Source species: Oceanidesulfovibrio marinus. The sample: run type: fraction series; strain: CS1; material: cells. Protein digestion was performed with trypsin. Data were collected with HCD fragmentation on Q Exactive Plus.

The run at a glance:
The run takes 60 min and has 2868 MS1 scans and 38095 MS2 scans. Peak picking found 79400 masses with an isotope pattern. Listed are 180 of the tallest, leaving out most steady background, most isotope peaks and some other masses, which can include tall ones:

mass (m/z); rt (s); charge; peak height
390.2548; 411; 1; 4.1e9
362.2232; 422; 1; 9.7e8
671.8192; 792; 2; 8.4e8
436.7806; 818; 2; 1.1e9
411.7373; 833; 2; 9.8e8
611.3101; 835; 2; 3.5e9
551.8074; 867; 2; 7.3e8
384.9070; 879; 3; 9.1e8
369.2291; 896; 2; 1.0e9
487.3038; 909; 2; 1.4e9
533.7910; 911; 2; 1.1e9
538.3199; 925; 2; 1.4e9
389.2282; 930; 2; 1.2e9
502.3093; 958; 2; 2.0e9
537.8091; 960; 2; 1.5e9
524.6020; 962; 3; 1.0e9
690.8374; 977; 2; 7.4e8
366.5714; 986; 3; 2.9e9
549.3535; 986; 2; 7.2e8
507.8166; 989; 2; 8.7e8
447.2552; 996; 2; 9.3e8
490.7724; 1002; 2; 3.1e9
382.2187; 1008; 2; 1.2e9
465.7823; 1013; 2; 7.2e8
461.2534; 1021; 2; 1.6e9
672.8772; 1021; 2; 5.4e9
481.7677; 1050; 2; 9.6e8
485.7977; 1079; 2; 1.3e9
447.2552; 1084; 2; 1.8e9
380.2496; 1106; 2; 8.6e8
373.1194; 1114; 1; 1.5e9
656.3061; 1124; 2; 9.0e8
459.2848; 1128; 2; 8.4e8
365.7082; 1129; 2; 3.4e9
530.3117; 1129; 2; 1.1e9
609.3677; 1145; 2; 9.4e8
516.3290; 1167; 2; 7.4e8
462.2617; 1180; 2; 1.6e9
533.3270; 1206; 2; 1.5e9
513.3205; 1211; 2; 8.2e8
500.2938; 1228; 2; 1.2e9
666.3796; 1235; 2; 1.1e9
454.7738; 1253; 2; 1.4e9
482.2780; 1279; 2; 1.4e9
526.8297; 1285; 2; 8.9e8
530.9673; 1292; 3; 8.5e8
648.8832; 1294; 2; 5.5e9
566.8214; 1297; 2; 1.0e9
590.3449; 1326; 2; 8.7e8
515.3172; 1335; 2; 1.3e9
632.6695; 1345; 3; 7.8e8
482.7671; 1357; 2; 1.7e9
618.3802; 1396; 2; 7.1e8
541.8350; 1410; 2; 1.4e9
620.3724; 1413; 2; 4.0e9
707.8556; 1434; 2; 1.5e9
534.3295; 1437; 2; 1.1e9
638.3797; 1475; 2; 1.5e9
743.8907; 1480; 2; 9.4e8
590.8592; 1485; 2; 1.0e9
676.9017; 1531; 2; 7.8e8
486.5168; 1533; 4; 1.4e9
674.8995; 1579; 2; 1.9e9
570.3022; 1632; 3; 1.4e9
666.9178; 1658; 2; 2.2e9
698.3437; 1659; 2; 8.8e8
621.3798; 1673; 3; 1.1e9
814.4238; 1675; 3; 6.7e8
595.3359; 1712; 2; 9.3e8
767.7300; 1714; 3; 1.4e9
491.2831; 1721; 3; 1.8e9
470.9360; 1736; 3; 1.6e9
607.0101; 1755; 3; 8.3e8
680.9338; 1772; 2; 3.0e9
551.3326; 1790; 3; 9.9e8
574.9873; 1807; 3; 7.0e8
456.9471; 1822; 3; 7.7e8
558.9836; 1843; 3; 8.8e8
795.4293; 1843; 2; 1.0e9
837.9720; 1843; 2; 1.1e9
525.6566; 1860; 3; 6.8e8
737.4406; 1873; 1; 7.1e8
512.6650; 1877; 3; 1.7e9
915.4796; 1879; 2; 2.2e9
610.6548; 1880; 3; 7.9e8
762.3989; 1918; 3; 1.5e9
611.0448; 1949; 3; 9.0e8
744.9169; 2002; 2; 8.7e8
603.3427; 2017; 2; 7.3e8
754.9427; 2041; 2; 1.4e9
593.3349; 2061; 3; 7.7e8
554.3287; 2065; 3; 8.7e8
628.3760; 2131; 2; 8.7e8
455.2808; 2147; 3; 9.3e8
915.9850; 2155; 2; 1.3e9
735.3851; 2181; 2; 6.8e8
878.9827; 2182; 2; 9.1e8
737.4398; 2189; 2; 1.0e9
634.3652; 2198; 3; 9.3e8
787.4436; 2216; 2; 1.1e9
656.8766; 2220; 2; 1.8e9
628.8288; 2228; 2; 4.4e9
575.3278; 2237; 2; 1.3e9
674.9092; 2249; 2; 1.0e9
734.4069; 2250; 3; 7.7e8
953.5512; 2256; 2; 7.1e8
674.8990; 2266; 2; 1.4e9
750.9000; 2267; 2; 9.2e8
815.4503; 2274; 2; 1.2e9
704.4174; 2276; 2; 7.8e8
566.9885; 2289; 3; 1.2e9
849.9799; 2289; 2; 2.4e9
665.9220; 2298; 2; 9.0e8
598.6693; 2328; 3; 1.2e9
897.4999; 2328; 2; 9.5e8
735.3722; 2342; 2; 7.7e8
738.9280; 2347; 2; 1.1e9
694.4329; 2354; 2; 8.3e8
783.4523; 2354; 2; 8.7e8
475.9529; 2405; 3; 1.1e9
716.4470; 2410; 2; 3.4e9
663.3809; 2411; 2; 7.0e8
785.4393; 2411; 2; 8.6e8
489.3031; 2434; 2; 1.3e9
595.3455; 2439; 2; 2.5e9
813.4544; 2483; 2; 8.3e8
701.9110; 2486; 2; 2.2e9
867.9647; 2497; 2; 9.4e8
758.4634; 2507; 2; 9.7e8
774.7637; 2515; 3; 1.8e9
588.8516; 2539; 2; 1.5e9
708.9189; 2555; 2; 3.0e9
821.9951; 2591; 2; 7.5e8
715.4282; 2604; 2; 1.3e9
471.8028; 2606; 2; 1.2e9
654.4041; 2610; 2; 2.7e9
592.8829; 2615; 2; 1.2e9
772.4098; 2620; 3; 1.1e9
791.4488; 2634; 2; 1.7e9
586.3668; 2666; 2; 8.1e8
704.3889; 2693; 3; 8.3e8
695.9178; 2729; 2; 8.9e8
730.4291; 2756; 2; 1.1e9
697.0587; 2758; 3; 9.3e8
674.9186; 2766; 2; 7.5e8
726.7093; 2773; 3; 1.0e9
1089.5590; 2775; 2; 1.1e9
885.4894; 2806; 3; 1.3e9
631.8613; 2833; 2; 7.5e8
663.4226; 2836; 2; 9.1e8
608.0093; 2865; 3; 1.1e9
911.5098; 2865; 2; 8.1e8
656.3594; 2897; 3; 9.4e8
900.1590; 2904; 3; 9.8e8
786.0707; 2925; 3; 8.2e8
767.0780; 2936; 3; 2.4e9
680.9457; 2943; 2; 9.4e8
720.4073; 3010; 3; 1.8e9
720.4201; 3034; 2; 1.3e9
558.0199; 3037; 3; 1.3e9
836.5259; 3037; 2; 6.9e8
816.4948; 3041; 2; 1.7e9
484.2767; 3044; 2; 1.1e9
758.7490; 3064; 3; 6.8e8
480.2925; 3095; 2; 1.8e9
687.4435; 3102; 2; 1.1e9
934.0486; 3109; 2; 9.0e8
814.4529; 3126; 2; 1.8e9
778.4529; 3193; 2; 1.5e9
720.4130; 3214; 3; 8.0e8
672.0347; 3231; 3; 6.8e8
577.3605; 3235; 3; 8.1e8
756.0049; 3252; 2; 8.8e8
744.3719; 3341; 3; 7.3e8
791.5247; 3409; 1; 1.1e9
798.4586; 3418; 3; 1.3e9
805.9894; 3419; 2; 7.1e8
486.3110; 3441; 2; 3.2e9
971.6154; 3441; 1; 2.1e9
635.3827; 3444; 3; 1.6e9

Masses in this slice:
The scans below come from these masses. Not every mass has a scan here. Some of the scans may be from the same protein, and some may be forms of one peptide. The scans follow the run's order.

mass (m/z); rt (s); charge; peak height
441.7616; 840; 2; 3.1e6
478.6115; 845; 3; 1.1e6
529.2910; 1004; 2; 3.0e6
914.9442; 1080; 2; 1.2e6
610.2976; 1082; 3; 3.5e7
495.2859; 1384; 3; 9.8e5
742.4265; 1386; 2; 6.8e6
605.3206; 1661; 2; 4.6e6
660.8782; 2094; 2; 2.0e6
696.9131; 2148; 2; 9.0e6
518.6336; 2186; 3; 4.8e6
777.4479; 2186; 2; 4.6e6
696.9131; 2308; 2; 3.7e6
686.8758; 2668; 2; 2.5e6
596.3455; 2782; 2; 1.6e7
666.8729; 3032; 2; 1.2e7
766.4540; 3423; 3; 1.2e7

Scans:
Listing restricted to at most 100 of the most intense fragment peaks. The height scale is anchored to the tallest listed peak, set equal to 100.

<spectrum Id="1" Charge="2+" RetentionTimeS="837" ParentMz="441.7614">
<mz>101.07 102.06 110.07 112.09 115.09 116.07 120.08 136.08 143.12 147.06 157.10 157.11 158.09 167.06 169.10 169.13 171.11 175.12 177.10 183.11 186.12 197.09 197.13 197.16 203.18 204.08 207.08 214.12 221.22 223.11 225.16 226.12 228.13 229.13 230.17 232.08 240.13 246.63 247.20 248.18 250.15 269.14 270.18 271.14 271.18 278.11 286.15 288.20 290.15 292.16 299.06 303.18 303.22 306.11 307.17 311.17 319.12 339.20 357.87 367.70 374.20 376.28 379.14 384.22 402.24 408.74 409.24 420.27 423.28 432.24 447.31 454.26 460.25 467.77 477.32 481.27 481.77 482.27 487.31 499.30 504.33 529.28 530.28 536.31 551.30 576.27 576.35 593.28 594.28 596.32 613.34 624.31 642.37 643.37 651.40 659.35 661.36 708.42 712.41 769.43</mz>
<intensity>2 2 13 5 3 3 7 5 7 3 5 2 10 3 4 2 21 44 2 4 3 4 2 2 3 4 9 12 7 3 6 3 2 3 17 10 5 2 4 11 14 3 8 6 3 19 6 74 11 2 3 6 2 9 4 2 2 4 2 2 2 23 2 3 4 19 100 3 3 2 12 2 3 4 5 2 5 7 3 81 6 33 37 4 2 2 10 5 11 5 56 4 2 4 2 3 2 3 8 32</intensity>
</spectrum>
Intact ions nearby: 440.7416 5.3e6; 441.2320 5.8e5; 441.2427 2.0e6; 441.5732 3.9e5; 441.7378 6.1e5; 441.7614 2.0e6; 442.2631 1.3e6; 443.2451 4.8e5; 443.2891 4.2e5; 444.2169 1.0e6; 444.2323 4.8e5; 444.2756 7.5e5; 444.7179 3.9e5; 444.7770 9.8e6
Best hit: LGVNPVQR (99%)
Protein: Sporulation related domain-containing protein (E8L03_08030, A0ABX6NE49)
Peak labels:
immonium Q	101.07
immonium R-NH3	112.09
a2	143.12
y1-H2O	157.11
y1-NH3	158.09
b2	171.11
y1	175.12
y4++	250.15
b3	270.18
internal GVN	271.14
y2-NH3	286.15
y2	303.18
y5++	307.17
internal VNP	311.17
b4	384.22
y3	402.24
y4-NH3	482.27
y4	499.30
y5-NH3	596.32
y5	613.34
y6	712.41
y7	769.43

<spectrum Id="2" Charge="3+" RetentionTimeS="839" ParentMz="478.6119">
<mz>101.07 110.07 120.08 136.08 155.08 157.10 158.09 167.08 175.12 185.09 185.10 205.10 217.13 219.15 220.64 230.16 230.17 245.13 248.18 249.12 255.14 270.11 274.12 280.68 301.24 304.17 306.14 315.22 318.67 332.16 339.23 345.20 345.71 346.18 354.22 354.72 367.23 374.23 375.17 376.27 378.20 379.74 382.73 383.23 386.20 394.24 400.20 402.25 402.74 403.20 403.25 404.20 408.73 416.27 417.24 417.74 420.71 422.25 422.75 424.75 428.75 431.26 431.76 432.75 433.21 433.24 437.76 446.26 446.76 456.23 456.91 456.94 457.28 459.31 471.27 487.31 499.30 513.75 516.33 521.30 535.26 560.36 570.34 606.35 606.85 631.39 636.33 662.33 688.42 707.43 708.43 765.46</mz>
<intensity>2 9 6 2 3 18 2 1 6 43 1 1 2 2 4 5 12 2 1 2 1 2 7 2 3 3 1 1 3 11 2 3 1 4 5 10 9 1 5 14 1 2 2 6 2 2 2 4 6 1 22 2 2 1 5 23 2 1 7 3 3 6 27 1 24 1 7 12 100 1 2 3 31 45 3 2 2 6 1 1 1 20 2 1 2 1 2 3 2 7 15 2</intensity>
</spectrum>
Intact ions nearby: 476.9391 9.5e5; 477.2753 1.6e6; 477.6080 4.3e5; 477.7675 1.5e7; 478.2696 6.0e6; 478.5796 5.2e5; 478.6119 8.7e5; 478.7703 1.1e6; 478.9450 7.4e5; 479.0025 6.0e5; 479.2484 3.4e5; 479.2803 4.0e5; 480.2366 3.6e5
Best hit: unassigned

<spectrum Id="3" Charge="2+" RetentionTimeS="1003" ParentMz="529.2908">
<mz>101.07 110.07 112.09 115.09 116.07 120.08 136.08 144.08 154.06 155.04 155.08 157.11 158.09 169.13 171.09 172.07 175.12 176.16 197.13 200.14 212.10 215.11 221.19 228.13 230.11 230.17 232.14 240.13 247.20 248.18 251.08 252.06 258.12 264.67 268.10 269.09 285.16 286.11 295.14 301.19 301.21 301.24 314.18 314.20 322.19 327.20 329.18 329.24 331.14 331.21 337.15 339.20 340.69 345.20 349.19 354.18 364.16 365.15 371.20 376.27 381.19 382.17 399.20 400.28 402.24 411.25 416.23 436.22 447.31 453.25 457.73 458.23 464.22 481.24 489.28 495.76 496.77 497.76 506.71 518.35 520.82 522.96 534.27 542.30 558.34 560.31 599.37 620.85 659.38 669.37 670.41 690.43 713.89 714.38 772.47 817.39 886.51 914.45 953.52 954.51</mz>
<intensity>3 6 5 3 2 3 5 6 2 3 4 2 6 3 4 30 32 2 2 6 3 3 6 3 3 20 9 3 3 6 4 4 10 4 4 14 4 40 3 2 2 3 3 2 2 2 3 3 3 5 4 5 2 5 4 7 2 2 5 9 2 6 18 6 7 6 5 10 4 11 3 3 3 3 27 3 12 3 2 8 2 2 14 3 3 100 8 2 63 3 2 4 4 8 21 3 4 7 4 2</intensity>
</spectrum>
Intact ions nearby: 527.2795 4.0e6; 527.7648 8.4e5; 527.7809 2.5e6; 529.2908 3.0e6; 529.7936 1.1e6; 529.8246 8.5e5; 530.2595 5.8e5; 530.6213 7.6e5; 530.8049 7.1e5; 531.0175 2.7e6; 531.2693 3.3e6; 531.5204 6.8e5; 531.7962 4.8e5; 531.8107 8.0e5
Best hit: NGNLVASAVGR (99%)
Protein: Sporulation related domain-containing protein (E8L03_08030, A0ABX6NE49)
Peak labels:
immonium R-NH3	112.09
a2	144.08
b2-H2O	154.06
b2-NH3	155.04
y1-H2O	157.11
y1-NH3	158.09
b2	172.07
y1	175.12
internal NL-CO	200.14
internal ASA-H2O	212.10
y2-NH3	215.11
internal NL	228.13
internal ASA	230.11
y2	232.14
a3	258.12
b3-H2O	268.10
b3-NH3	269.09
internal GNL	285.16
b3	286.11
y3-NH3	314.18
internal NLV	327.20
internal VASA	329.18
y3	331.21
a4	371.20
b4-H2O	381.19
b4-NH3	382.17
b4	399.20
y4	402.24
b5-NH3	481.24
y5	489.28
y6-H2O	542.30
y6	560.31
y7	659.38
y8	772.47
y9	886.51

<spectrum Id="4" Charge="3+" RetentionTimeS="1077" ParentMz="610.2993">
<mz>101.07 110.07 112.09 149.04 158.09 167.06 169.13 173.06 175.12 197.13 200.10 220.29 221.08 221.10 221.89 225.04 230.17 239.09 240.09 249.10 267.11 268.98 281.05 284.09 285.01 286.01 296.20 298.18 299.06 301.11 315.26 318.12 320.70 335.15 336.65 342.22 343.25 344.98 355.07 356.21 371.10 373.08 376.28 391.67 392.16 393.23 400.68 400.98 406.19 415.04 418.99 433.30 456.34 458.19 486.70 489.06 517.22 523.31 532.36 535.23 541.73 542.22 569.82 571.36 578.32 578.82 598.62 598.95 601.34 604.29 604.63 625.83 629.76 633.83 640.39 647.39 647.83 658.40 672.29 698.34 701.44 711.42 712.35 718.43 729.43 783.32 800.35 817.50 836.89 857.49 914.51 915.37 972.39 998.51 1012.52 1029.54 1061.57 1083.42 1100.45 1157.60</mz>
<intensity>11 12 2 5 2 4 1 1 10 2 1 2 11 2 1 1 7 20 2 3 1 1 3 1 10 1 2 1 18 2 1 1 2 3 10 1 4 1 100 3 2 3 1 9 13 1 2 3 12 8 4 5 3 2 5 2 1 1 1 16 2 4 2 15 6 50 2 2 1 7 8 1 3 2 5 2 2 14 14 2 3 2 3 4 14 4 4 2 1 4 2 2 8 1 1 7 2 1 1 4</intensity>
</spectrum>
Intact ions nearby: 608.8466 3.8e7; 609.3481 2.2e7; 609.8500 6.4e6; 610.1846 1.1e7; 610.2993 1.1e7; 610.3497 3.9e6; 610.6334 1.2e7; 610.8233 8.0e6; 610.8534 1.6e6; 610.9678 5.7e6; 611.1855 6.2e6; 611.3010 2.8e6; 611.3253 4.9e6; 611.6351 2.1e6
Best hit: (tmt)-LLDSAQGDQHEAC(cam)R (99%)
Protein: Sigma-54-dependent Fis family transcriptional regulator (E8L03_20155, A0ABX6NMZ3)
Peak labels:
immonium Q	101.07
immonium H	110.07
immonium R-NH3	112.09
y1-NH3	158.09
internal GD	173.06
y1	175.12
internal AQ	200.10
tag ion	230.17
internal HE-H2O	249.10
internal HE	267.11
internal QGD	301.11
a1	315.26
y2-NH3	318.12
y2	335.15
y5++	336.65
b1	343.25
y6-H2O++	391.67
y6-NH3++	392.16
y6++	400.68
y3	406.19
b2	456.34
y7++	458.19
y8++	486.70
y4-H2O	517.22
y4	535.23
y9-H2O++	541.73
y9-NH3++	542.22
b3	571.36
p-H2O+++	604.29
p-NH3+++	604.63
y11++	629.76
b4-H2O	640.39
b10++	647.83
b4	658.40
y5	672.29
a5	701.44
b5-H2O	711.42
b11++	712.35
b5	729.43
y6-NH3	783.32
y6	800.35
b6	857.49
b7	914.51
y7	915.37
y8	972.39
b8-NH3	1012.52
b8	1029.54
y9-NH3	1083.42
y9	1100.45
b9	1157.60

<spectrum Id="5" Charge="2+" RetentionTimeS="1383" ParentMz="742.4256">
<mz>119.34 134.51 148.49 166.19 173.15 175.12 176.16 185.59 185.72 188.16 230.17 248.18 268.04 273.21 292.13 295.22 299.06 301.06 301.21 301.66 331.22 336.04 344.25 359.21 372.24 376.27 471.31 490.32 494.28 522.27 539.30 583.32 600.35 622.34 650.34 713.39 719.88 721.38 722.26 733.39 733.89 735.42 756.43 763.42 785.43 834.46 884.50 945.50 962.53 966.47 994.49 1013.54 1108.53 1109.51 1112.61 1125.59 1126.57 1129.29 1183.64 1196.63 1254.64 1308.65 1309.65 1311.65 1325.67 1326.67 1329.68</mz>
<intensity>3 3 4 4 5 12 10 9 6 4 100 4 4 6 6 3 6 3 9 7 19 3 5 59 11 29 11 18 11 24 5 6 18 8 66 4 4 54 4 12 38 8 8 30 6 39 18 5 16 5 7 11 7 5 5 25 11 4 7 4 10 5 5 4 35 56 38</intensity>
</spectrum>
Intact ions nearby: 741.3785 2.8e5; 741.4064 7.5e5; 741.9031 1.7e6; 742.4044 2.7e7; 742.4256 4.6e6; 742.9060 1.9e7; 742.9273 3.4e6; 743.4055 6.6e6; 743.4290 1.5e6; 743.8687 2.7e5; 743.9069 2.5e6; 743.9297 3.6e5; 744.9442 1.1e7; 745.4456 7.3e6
Best hit: (tmt)-AAVEQGVPAGSIR (90%)
Protein: Glycosyltransferase family 9 protein (DQK91_15010, A0A6P1ZF23)
Peak labels:
y1	175.12
tag ion	230.17
a1	273.21
b1	301.21
a2	344.25
b2	372.24
b3	471.31
y6-NH3	583.32
b4	600.35
y8	756.43
b6	785.43
b7	884.50
y10	1013.54
y11	1112.61
y12	1183.64

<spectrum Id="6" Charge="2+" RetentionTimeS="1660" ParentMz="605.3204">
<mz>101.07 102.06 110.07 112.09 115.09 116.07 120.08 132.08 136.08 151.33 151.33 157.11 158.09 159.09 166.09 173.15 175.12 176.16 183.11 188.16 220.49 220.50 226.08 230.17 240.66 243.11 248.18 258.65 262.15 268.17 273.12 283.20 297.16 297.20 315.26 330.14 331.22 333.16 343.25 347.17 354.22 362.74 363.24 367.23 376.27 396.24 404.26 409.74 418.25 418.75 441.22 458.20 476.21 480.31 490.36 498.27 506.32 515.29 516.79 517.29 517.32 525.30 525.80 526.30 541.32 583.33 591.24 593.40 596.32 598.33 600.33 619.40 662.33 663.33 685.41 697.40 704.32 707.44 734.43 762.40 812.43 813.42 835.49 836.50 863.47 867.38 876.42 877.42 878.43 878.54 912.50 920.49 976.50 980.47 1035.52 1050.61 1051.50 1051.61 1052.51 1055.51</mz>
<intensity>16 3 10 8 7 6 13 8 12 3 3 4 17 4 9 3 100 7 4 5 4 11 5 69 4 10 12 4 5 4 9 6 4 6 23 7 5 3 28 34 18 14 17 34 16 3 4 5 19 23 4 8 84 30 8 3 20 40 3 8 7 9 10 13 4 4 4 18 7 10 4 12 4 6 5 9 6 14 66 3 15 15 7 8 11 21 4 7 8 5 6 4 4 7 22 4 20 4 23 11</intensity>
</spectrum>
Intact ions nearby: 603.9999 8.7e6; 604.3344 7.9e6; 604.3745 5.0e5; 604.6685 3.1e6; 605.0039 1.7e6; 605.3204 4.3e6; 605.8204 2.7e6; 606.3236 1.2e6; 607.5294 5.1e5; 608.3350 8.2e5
Best hit: (tmt)-IYLDEGDR (99%)
Protein: Glycosyltransferase family 9 protein (DQK91_15010, A0A6P1ZF23)
Peak labels:
immonium E	102.06
immonium R-NH3	112.09
immonium Y	136.08
y1-H2O	157.11
y1-NH3	158.09
y1	175.12
tag ion	230.17
y2-NH3	273.12
a1	315.26
y3-NH3	330.14
b1	343.25
y3	347.17
y4-H2O	458.20
y4	476.21
b2	506.32
y5	591.24
p-H2O++	596.32
b3	619.40
y6	704.32
b4	734.43
b5	863.47
y7	867.38
b6	920.49
b7	1035.52
Another precursor seems to contribute: (tmt)-HLLNQVDVM(ox)PGVSR (3+, m/z 604.00): y2 262.15, b2 480.31, y5 515.29, b3 593.40, y6 662.33, b4 707.44, y8 876.42

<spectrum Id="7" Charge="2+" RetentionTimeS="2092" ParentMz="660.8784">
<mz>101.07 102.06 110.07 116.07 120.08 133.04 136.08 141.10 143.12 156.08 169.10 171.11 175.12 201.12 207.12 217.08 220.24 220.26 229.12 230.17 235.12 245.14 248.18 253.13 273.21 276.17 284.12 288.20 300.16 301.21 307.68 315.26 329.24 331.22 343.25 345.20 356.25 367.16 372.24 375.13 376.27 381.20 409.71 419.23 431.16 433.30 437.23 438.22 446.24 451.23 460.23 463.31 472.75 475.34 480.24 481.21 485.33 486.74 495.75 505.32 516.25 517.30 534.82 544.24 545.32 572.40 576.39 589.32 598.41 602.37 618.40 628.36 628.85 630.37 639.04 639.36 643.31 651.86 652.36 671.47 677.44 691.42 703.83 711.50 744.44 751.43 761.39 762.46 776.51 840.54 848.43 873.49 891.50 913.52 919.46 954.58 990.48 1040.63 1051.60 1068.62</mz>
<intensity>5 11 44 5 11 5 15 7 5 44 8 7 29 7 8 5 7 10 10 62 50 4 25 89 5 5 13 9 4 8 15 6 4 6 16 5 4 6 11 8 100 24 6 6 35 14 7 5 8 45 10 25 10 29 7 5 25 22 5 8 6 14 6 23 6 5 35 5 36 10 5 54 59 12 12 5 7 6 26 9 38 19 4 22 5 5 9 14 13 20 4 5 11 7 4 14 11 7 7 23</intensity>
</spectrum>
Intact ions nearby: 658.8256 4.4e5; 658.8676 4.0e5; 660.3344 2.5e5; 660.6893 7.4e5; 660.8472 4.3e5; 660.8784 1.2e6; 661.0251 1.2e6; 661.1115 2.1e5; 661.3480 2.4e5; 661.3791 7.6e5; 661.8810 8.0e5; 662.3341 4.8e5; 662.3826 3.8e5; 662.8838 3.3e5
Best hit: (tmt)-AALLLENNPH (99%)
Protein: Glycosyltransferase family 9 protein (DQK91_15010, A0A6P1ZF23)
Peak labels:
immonium E	102.06
immonium H	110.07
y1	156.08
tag ion	230.17
y2-H2O	235.12
y2	253.13
a1	273.21
b1	301.21
b2	372.24
y7-H2O++	409.71
y4	481.21
b3	485.33
b4	598.41
p-NH3++	652.36
b5	711.50
b6	840.54
b7	954.58
a8	1040.63
b8-NH3	1051.60
b8	1068.62

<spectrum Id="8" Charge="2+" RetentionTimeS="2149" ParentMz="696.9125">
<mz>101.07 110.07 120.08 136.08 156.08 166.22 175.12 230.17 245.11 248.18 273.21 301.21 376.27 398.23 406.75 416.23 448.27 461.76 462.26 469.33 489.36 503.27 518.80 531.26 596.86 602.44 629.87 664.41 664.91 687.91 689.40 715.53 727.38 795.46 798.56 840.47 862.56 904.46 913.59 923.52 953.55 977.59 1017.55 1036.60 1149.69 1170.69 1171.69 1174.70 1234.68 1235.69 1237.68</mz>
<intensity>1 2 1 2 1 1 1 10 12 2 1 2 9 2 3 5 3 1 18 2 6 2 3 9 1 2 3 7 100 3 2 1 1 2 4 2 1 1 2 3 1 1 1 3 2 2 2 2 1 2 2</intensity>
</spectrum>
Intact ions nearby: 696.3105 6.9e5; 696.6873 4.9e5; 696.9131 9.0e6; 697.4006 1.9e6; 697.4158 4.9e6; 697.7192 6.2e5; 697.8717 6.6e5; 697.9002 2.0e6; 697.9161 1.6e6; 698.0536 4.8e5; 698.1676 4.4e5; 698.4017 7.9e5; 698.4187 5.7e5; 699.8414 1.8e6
Best hit: (tmt)-ADDM(ox)LIIK(tmt) (99%)
Protein: Phenylacetate-coenzyme A ligase (E8L03_17220, A0ABX6NKJ6)
Peak labels:
tag ion	230.17
a1	273.21
b1	301.21
y1	376.27
b2	416.23
y2	489.36
a3	503.27
b3	531.26
y3	602.44
p-CH4SO++	664.91
p-H2O++	687.91
y4	715.53
b5-CH4SO	727.38
y5-CH4SO	798.56
b6-CH4SO	840.47
y5	862.56
b6	904.46
y6-CH4SO	913.59
b7-CH4SO	953.55
y6	977.59
b7	1017.55

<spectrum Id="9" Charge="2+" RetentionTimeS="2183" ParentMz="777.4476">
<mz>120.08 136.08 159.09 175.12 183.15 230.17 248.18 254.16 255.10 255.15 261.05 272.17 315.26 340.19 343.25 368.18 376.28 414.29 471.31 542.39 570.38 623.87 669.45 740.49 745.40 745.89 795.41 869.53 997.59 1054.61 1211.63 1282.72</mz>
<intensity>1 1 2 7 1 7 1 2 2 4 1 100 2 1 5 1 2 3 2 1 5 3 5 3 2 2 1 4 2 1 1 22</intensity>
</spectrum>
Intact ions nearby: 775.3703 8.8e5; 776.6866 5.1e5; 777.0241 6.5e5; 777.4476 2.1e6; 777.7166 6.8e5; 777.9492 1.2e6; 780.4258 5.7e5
Best hit: (tmt)-LAGVVAEQGLDPR (99%)
Protein: Phenylacetate-coenzyme A ligase (E8L03_17220, A0ABX6NKJ6)
Peak labels:
y1	175.12
tag ion	230.17
y2-H2O	254.16
y2-NH3	255.15
y2	272.17
a1	315.26
b1	343.25
b2	414.29
b3	471.31
a4	542.39
b4	570.38
b5	669.45
b6	740.49
b7	869.53
b8	997.59
b9	1054.61
y12	1211.63
b11	1282.72

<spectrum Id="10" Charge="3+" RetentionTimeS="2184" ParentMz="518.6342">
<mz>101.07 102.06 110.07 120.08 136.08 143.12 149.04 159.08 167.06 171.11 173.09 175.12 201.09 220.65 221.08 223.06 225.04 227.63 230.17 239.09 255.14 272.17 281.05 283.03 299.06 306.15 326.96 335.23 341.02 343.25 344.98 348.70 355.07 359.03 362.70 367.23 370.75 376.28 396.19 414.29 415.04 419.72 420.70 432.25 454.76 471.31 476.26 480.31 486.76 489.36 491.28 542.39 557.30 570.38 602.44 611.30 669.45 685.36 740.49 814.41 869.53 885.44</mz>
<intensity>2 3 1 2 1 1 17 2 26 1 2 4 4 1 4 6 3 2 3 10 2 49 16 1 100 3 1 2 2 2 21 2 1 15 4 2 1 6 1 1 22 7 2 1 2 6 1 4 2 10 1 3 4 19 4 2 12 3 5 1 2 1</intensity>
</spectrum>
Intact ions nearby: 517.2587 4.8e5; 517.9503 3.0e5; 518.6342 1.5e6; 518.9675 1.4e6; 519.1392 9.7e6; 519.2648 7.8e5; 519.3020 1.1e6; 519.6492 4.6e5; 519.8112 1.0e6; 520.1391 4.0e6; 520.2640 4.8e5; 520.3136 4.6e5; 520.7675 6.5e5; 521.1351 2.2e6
Same neutral mass as scan 9, at another charge and at about the same time. The peaks in common include scan 9's b2, b3, b4, b5, b6, b7, y1 and y2.
Best hit: (tmt)-LAGVVAEQGLDPR (99%)
Protein: Phenylacetate-coenzyme A ligase (E8L03_17220, A0ABX6NKJ6)
Peak labels:
immonium Q	101.07
immonium E	102.06
y1	175.12
tag ion	230.17
y2-NH3	255.14
y2	272.17
b1	343.25
b2	414.29
b3	471.31
a4	542.39
y5	557.30
b4	570.38
b5	669.45
y6	685.36
b6	740.49
y7	814.41
b7	869.53
y8	885.44

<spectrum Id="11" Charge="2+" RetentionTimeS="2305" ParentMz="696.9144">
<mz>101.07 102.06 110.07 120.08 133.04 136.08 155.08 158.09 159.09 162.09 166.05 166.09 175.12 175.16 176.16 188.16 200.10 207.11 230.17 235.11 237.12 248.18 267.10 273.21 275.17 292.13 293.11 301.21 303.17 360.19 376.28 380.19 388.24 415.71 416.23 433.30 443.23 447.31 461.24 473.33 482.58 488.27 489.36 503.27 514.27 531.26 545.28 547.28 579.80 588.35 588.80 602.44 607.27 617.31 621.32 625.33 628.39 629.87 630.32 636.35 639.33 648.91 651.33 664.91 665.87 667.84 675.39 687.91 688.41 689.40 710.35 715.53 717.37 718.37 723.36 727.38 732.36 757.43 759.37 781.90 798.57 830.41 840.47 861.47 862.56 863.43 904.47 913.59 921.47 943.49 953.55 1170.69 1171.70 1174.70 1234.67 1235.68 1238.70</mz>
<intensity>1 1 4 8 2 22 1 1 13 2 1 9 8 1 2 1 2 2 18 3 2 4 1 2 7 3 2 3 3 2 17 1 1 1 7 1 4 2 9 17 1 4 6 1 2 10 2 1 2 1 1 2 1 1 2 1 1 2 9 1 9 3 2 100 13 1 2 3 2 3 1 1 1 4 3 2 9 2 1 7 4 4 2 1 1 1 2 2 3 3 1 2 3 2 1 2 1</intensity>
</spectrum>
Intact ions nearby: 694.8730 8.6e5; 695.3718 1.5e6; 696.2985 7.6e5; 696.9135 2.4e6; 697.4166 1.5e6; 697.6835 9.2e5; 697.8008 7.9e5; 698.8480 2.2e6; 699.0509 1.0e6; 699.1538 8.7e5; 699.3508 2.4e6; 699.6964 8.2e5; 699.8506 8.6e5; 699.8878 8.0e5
Same precursor as scan 8, but 3 min later. Recurring here: scan 8's b2, b3, b6, y1, y2, y3, y4 and y5.
Best hit: (tmt)-ADDM(ox)LIIK(tmt) (90%)
Protein: Phenylacetate-coenzyme A ligase (E8L03_17220, A0ABX6NKJ6)
Peak labels:
tag ion	230.17
a1	273.21
b1	301.21
y1	376.28
a2	388.24
b2	416.23
y2	489.36
a3	503.27
b3	531.26
y3	602.44
p-CH4SO++	664.91
y4	715.53
b5-CH4SO	727.38
y5-CH4SO	798.57
b6-CH4SO	840.47
y5	862.56
b6	904.47
y6-CH4SO	913.59
b7-CH4SO	953.55

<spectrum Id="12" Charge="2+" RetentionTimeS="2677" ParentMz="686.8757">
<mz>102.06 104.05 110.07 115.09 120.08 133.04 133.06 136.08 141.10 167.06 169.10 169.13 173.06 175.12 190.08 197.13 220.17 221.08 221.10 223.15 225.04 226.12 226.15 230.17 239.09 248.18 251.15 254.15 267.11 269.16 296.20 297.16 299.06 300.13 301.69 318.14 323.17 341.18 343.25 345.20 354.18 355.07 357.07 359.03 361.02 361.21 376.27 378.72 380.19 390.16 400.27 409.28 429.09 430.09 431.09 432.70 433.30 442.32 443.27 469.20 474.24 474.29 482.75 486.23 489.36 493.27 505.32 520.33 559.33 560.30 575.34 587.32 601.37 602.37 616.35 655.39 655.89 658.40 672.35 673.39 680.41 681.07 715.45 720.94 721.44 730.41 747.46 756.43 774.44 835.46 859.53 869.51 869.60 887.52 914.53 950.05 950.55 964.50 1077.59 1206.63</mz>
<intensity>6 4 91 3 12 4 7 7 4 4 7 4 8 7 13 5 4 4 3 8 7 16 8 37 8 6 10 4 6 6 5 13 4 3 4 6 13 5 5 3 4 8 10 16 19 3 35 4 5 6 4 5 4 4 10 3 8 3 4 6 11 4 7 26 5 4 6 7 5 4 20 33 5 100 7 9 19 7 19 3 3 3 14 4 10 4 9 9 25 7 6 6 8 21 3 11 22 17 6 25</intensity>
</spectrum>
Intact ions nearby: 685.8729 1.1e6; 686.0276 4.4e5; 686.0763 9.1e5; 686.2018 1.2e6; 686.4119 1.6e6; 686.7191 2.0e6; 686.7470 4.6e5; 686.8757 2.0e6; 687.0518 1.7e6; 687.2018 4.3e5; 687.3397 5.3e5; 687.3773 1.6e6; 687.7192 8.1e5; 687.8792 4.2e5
Best hit: (tmt)-LGC(cam)LTIPAGAGN (90%)
Protein: Phenylacetate-coenzyme A ligase (E8L03_17220, A0ABX6NKJ6)
Peak labels:
immonium C(cam)	133.04
y1	133.06
y2-NH3	173.06
y2	190.08
tag ion	230.17
y4-H2O	300.13
y4	318.14
b1	343.25
b2	400.27
y6-NH3	469.20
y6	486.23
b3	560.30
b4	673.39
b5-H2O	756.43
b5	774.44
a6	859.53
b6-H2O	869.51
b6	887.52

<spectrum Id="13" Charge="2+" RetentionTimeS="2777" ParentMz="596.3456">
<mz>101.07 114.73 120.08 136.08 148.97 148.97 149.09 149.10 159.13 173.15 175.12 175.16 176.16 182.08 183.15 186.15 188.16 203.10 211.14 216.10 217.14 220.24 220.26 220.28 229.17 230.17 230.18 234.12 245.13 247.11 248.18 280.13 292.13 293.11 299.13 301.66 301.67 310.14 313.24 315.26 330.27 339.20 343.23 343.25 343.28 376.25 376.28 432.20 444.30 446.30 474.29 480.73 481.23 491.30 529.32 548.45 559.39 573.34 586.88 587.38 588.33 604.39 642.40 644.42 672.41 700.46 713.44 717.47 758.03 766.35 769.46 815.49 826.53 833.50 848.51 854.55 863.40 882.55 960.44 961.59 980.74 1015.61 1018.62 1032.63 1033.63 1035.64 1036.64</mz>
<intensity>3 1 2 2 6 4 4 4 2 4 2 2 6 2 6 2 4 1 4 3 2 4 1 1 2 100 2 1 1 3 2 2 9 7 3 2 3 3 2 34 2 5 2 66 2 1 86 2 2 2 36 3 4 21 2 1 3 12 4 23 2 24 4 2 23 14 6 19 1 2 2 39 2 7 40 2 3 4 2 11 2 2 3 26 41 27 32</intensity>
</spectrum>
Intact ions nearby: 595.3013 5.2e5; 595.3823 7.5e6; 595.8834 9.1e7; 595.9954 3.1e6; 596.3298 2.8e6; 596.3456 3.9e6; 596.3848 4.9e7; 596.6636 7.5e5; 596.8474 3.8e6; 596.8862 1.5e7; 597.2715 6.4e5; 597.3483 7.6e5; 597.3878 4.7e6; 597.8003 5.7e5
Best hit: (tmt)-LTEVPIQY (99%)
Protein: Sporulation related domain-containing protein (E8L03_08030, A0ABX6NE49)
Peak labels:
immonium Q	101.07
immonium Y	136.08
y1	182.08
tag ion	230.17
y2-H2O	292.13
y2-NH3	293.11
y2	310.14
a1	315.26
b1	343.25
b2	444.30
b3	573.34
a4	644.42
b4	672.41
b5	769.46
a6	854.55
b6	882.55

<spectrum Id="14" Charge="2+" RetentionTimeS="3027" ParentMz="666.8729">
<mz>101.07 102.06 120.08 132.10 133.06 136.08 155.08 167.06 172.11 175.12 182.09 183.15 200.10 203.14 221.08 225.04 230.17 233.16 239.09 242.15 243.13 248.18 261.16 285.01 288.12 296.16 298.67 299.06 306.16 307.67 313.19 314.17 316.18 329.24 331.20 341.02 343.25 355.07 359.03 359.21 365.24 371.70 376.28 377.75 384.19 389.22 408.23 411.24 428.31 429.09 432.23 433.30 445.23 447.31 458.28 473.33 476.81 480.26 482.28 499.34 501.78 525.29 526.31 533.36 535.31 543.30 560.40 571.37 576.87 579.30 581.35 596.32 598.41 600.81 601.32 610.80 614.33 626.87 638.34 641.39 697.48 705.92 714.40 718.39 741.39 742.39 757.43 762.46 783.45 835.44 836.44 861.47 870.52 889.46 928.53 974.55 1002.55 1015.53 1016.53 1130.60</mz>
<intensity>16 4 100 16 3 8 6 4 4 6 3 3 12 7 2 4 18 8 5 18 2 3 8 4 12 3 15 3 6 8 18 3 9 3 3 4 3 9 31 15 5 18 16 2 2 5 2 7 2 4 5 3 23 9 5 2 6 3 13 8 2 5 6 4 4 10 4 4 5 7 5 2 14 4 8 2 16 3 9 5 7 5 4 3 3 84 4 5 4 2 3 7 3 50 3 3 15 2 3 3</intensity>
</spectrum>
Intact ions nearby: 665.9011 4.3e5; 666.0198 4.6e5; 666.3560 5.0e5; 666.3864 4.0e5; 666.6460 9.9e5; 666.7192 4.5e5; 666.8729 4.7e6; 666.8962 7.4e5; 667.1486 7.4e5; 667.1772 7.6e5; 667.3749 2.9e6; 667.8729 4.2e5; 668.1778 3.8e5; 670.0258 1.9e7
Best hit: (tmt)-EPSAQFLQAL (99%)
Protein: Sigma-54-dependent Fis family transcriptional regulator (E8L03_20155, A0ABX6NMZ3)
Peak labels:
immonium Q	101.07
immonium E	102.06
immonium F	120.08
y1	132.10
y2	203.14
tag ion	230.17
y3-H2O	313.19
y3-NH3	314.17
y3	331.20
b1	359.21
internal PSAQ	384.19
internal QFL	389.22
b3-H2O	525.29
b3	543.30
b4-H2O	596.32
b4	614.33
a5	714.40
b5	742.39
a6	861.47
b6	889.46
a7	974.55
b7	1002.55
b8	1130.60

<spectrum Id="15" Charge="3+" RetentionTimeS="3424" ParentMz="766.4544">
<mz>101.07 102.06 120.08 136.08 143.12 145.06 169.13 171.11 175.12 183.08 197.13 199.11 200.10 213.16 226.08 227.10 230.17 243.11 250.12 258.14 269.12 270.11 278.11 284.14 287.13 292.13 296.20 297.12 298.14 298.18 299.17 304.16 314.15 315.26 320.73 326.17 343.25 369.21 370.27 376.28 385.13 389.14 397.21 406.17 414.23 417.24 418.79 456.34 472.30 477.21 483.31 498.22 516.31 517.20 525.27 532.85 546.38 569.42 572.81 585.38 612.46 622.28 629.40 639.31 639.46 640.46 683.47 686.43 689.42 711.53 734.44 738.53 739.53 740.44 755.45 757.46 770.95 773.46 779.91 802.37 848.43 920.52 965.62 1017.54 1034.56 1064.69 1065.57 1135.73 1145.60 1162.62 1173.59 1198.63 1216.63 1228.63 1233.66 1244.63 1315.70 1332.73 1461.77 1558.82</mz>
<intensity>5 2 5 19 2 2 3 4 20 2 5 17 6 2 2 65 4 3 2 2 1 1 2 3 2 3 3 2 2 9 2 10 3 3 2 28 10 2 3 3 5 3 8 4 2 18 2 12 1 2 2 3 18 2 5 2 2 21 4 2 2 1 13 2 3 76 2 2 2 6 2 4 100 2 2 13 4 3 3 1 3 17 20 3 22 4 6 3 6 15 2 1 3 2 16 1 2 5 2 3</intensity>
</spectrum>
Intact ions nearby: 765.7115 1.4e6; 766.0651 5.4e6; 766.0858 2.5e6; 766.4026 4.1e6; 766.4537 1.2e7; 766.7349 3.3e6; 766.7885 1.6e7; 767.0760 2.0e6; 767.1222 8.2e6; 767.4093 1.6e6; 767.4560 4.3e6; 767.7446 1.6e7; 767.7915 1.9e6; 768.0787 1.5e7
Best hit: (tmt)-ILLAVPEVAQNYQIVLER (99%)
Protein: Phenylacetate-coenzyme A ligase (E8L03_17220, A0ABX6NKJ6)
Peak labels:
immonium Q	101.07
immonium E	102.06
immonium Y	136.08
internal AV-CO	143.12
internal VP-CO	169.13
internal AV	171.11
y1	175.12
internal VP	197.13
internal PE-CO	199.11
internal AQ	200.10
internal IV	213.16
internal PE	227.10
tag ion	230.17
internal QN	243.11
internal NY-CO	250.12
internal NY	278.11
y2-NH3	287.13
internal YQ	292.13
internal VAQ	299.17
y2	304.16
internal AQN	314.15
a1	315.26
internal VPE	326.17
b1	343.25
internal AVPE	397.21
internal QNY	406.17
y3	417.24
b2	456.34
internal AQNY	477.21
y4	516.31
internal PEVAQ	525.27
b3	569.42
y9-H2O++	572.81
a4	612.46
y5	629.40
internal PEVAQN	639.31
b4	640.46
a5	711.53
b5	739.53
y6-NH3	740.44
y6	757.46
y13++	779.91
y7	920.52
b7	965.62
y8-NH3	1017.54
y8	1034.56
b8	1064.69
b9	1135.73
y9-NH3	1145.60
y9	1162.62
y10-NH3	1216.63
y10	1233.66
y11-NH3	1315.70
y11	1332.73
y12	1461.77
y13	1558.82

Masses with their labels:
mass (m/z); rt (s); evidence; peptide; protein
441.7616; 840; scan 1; LGVNPVQR; Sporulation related domain-containing protein (A0ABX6NE49)
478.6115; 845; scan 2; unknown; -
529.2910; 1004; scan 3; NGNLVASAVGR; Sporulation related domain-containing protein (A0ABX6NE49)
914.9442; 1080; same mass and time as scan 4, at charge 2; (tmt)-LLDSAQGDQHEAC(cam)R; Sigma-54-dependent Fis family transcriptional regulator (A0ABX6NMZ3)
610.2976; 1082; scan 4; (tmt)-LLDSAQGDQHEAC(cam)R; Sigma-54-dependent Fis family transcriptional regulator (A0ABX6NMZ3)
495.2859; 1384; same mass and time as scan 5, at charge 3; (tmt)-AAVEQGVPAGSIR; Glycosyltransferase family 9 protein (A0A6P1ZF23)
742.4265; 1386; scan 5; (tmt)-AAVEQGVPAGSIR; Glycosyltransferase family 9 protein (A0A6P1ZF23)
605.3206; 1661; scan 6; (tmt)-IYLDEGDR; Glycosyltransferase family 9 protein (A0A6P1ZF23)
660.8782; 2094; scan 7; (tmt)-AALLLENNPH; Glycosyltransferase family 9 protein (A0A6P1ZF23)
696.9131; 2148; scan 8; (tmt)-ADDM(ox)LIIK(tmt); Phenylacetate-coenzyme A ligase (A0ABX6NKJ6)
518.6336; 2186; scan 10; (tmt)-LAGVVAEQGLDPR; Phenylacetate-coenzyme A ligase (A0ABX6NKJ6)
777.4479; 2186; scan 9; (tmt)-LAGVVAEQGLDPR; Phenylacetate-coenzyme A ligase (A0ABX6NKJ6)
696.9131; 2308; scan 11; (tmt)-ADDM(ox)LIIK(tmt); Phenylacetate-coenzyme A ligase (A0ABX6NKJ6)
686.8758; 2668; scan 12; (tmt)-LGC(cam)LTIPAGAGN; Phenylacetate-coenzyme A ligase (A0ABX6NKJ6)
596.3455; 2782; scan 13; (tmt)-LTEVPIQY; Sporulation related domain-containing protein (A0ABX6NE49)
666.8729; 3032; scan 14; (tmt)-EPSAQFLQAL; Sigma-54-dependent Fis family transcriptional regulator (A0ABX6NMZ3)
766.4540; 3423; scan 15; (tmt)-ILLAVPEVAQNYQIVLER; Phenylacetate-coenzyme A ligase (A0ABX6NKJ6)

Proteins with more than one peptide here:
- Scans 1, 3 and 13: 3 peptides of Sporulation related domain-containing protein (E8L03_08030, A0ABX6NE49). These scans cover residues 157-164, 331-341 and 379-386 of its 418 residues.
- Scans 4 and 14: 2 peptides of Sigma-54-dependent Fis family transcriptional regulator (E8L03_20155, A0ABX6NMZ3). These scans cover residues 350-359 and 454-467 of its 488 residues.
- Scans 5, 6 and 7: 3 peptides of Glycosyltransferase family 9 protein (DQK91_15010, A0A6P1ZF23). These scans cover residues 49-58, 159-166 and 275-287 of its 401 residues.
- Scans 8, 9, 10, 11, 12 and 15: 4 peptides of Phenylacetate-coenzyme A ligase (E8L03_17220, A0ABX6NKJ6). These scans cover residues 150-161, 187-199, 325-332 and 344-361 of its 433 residues.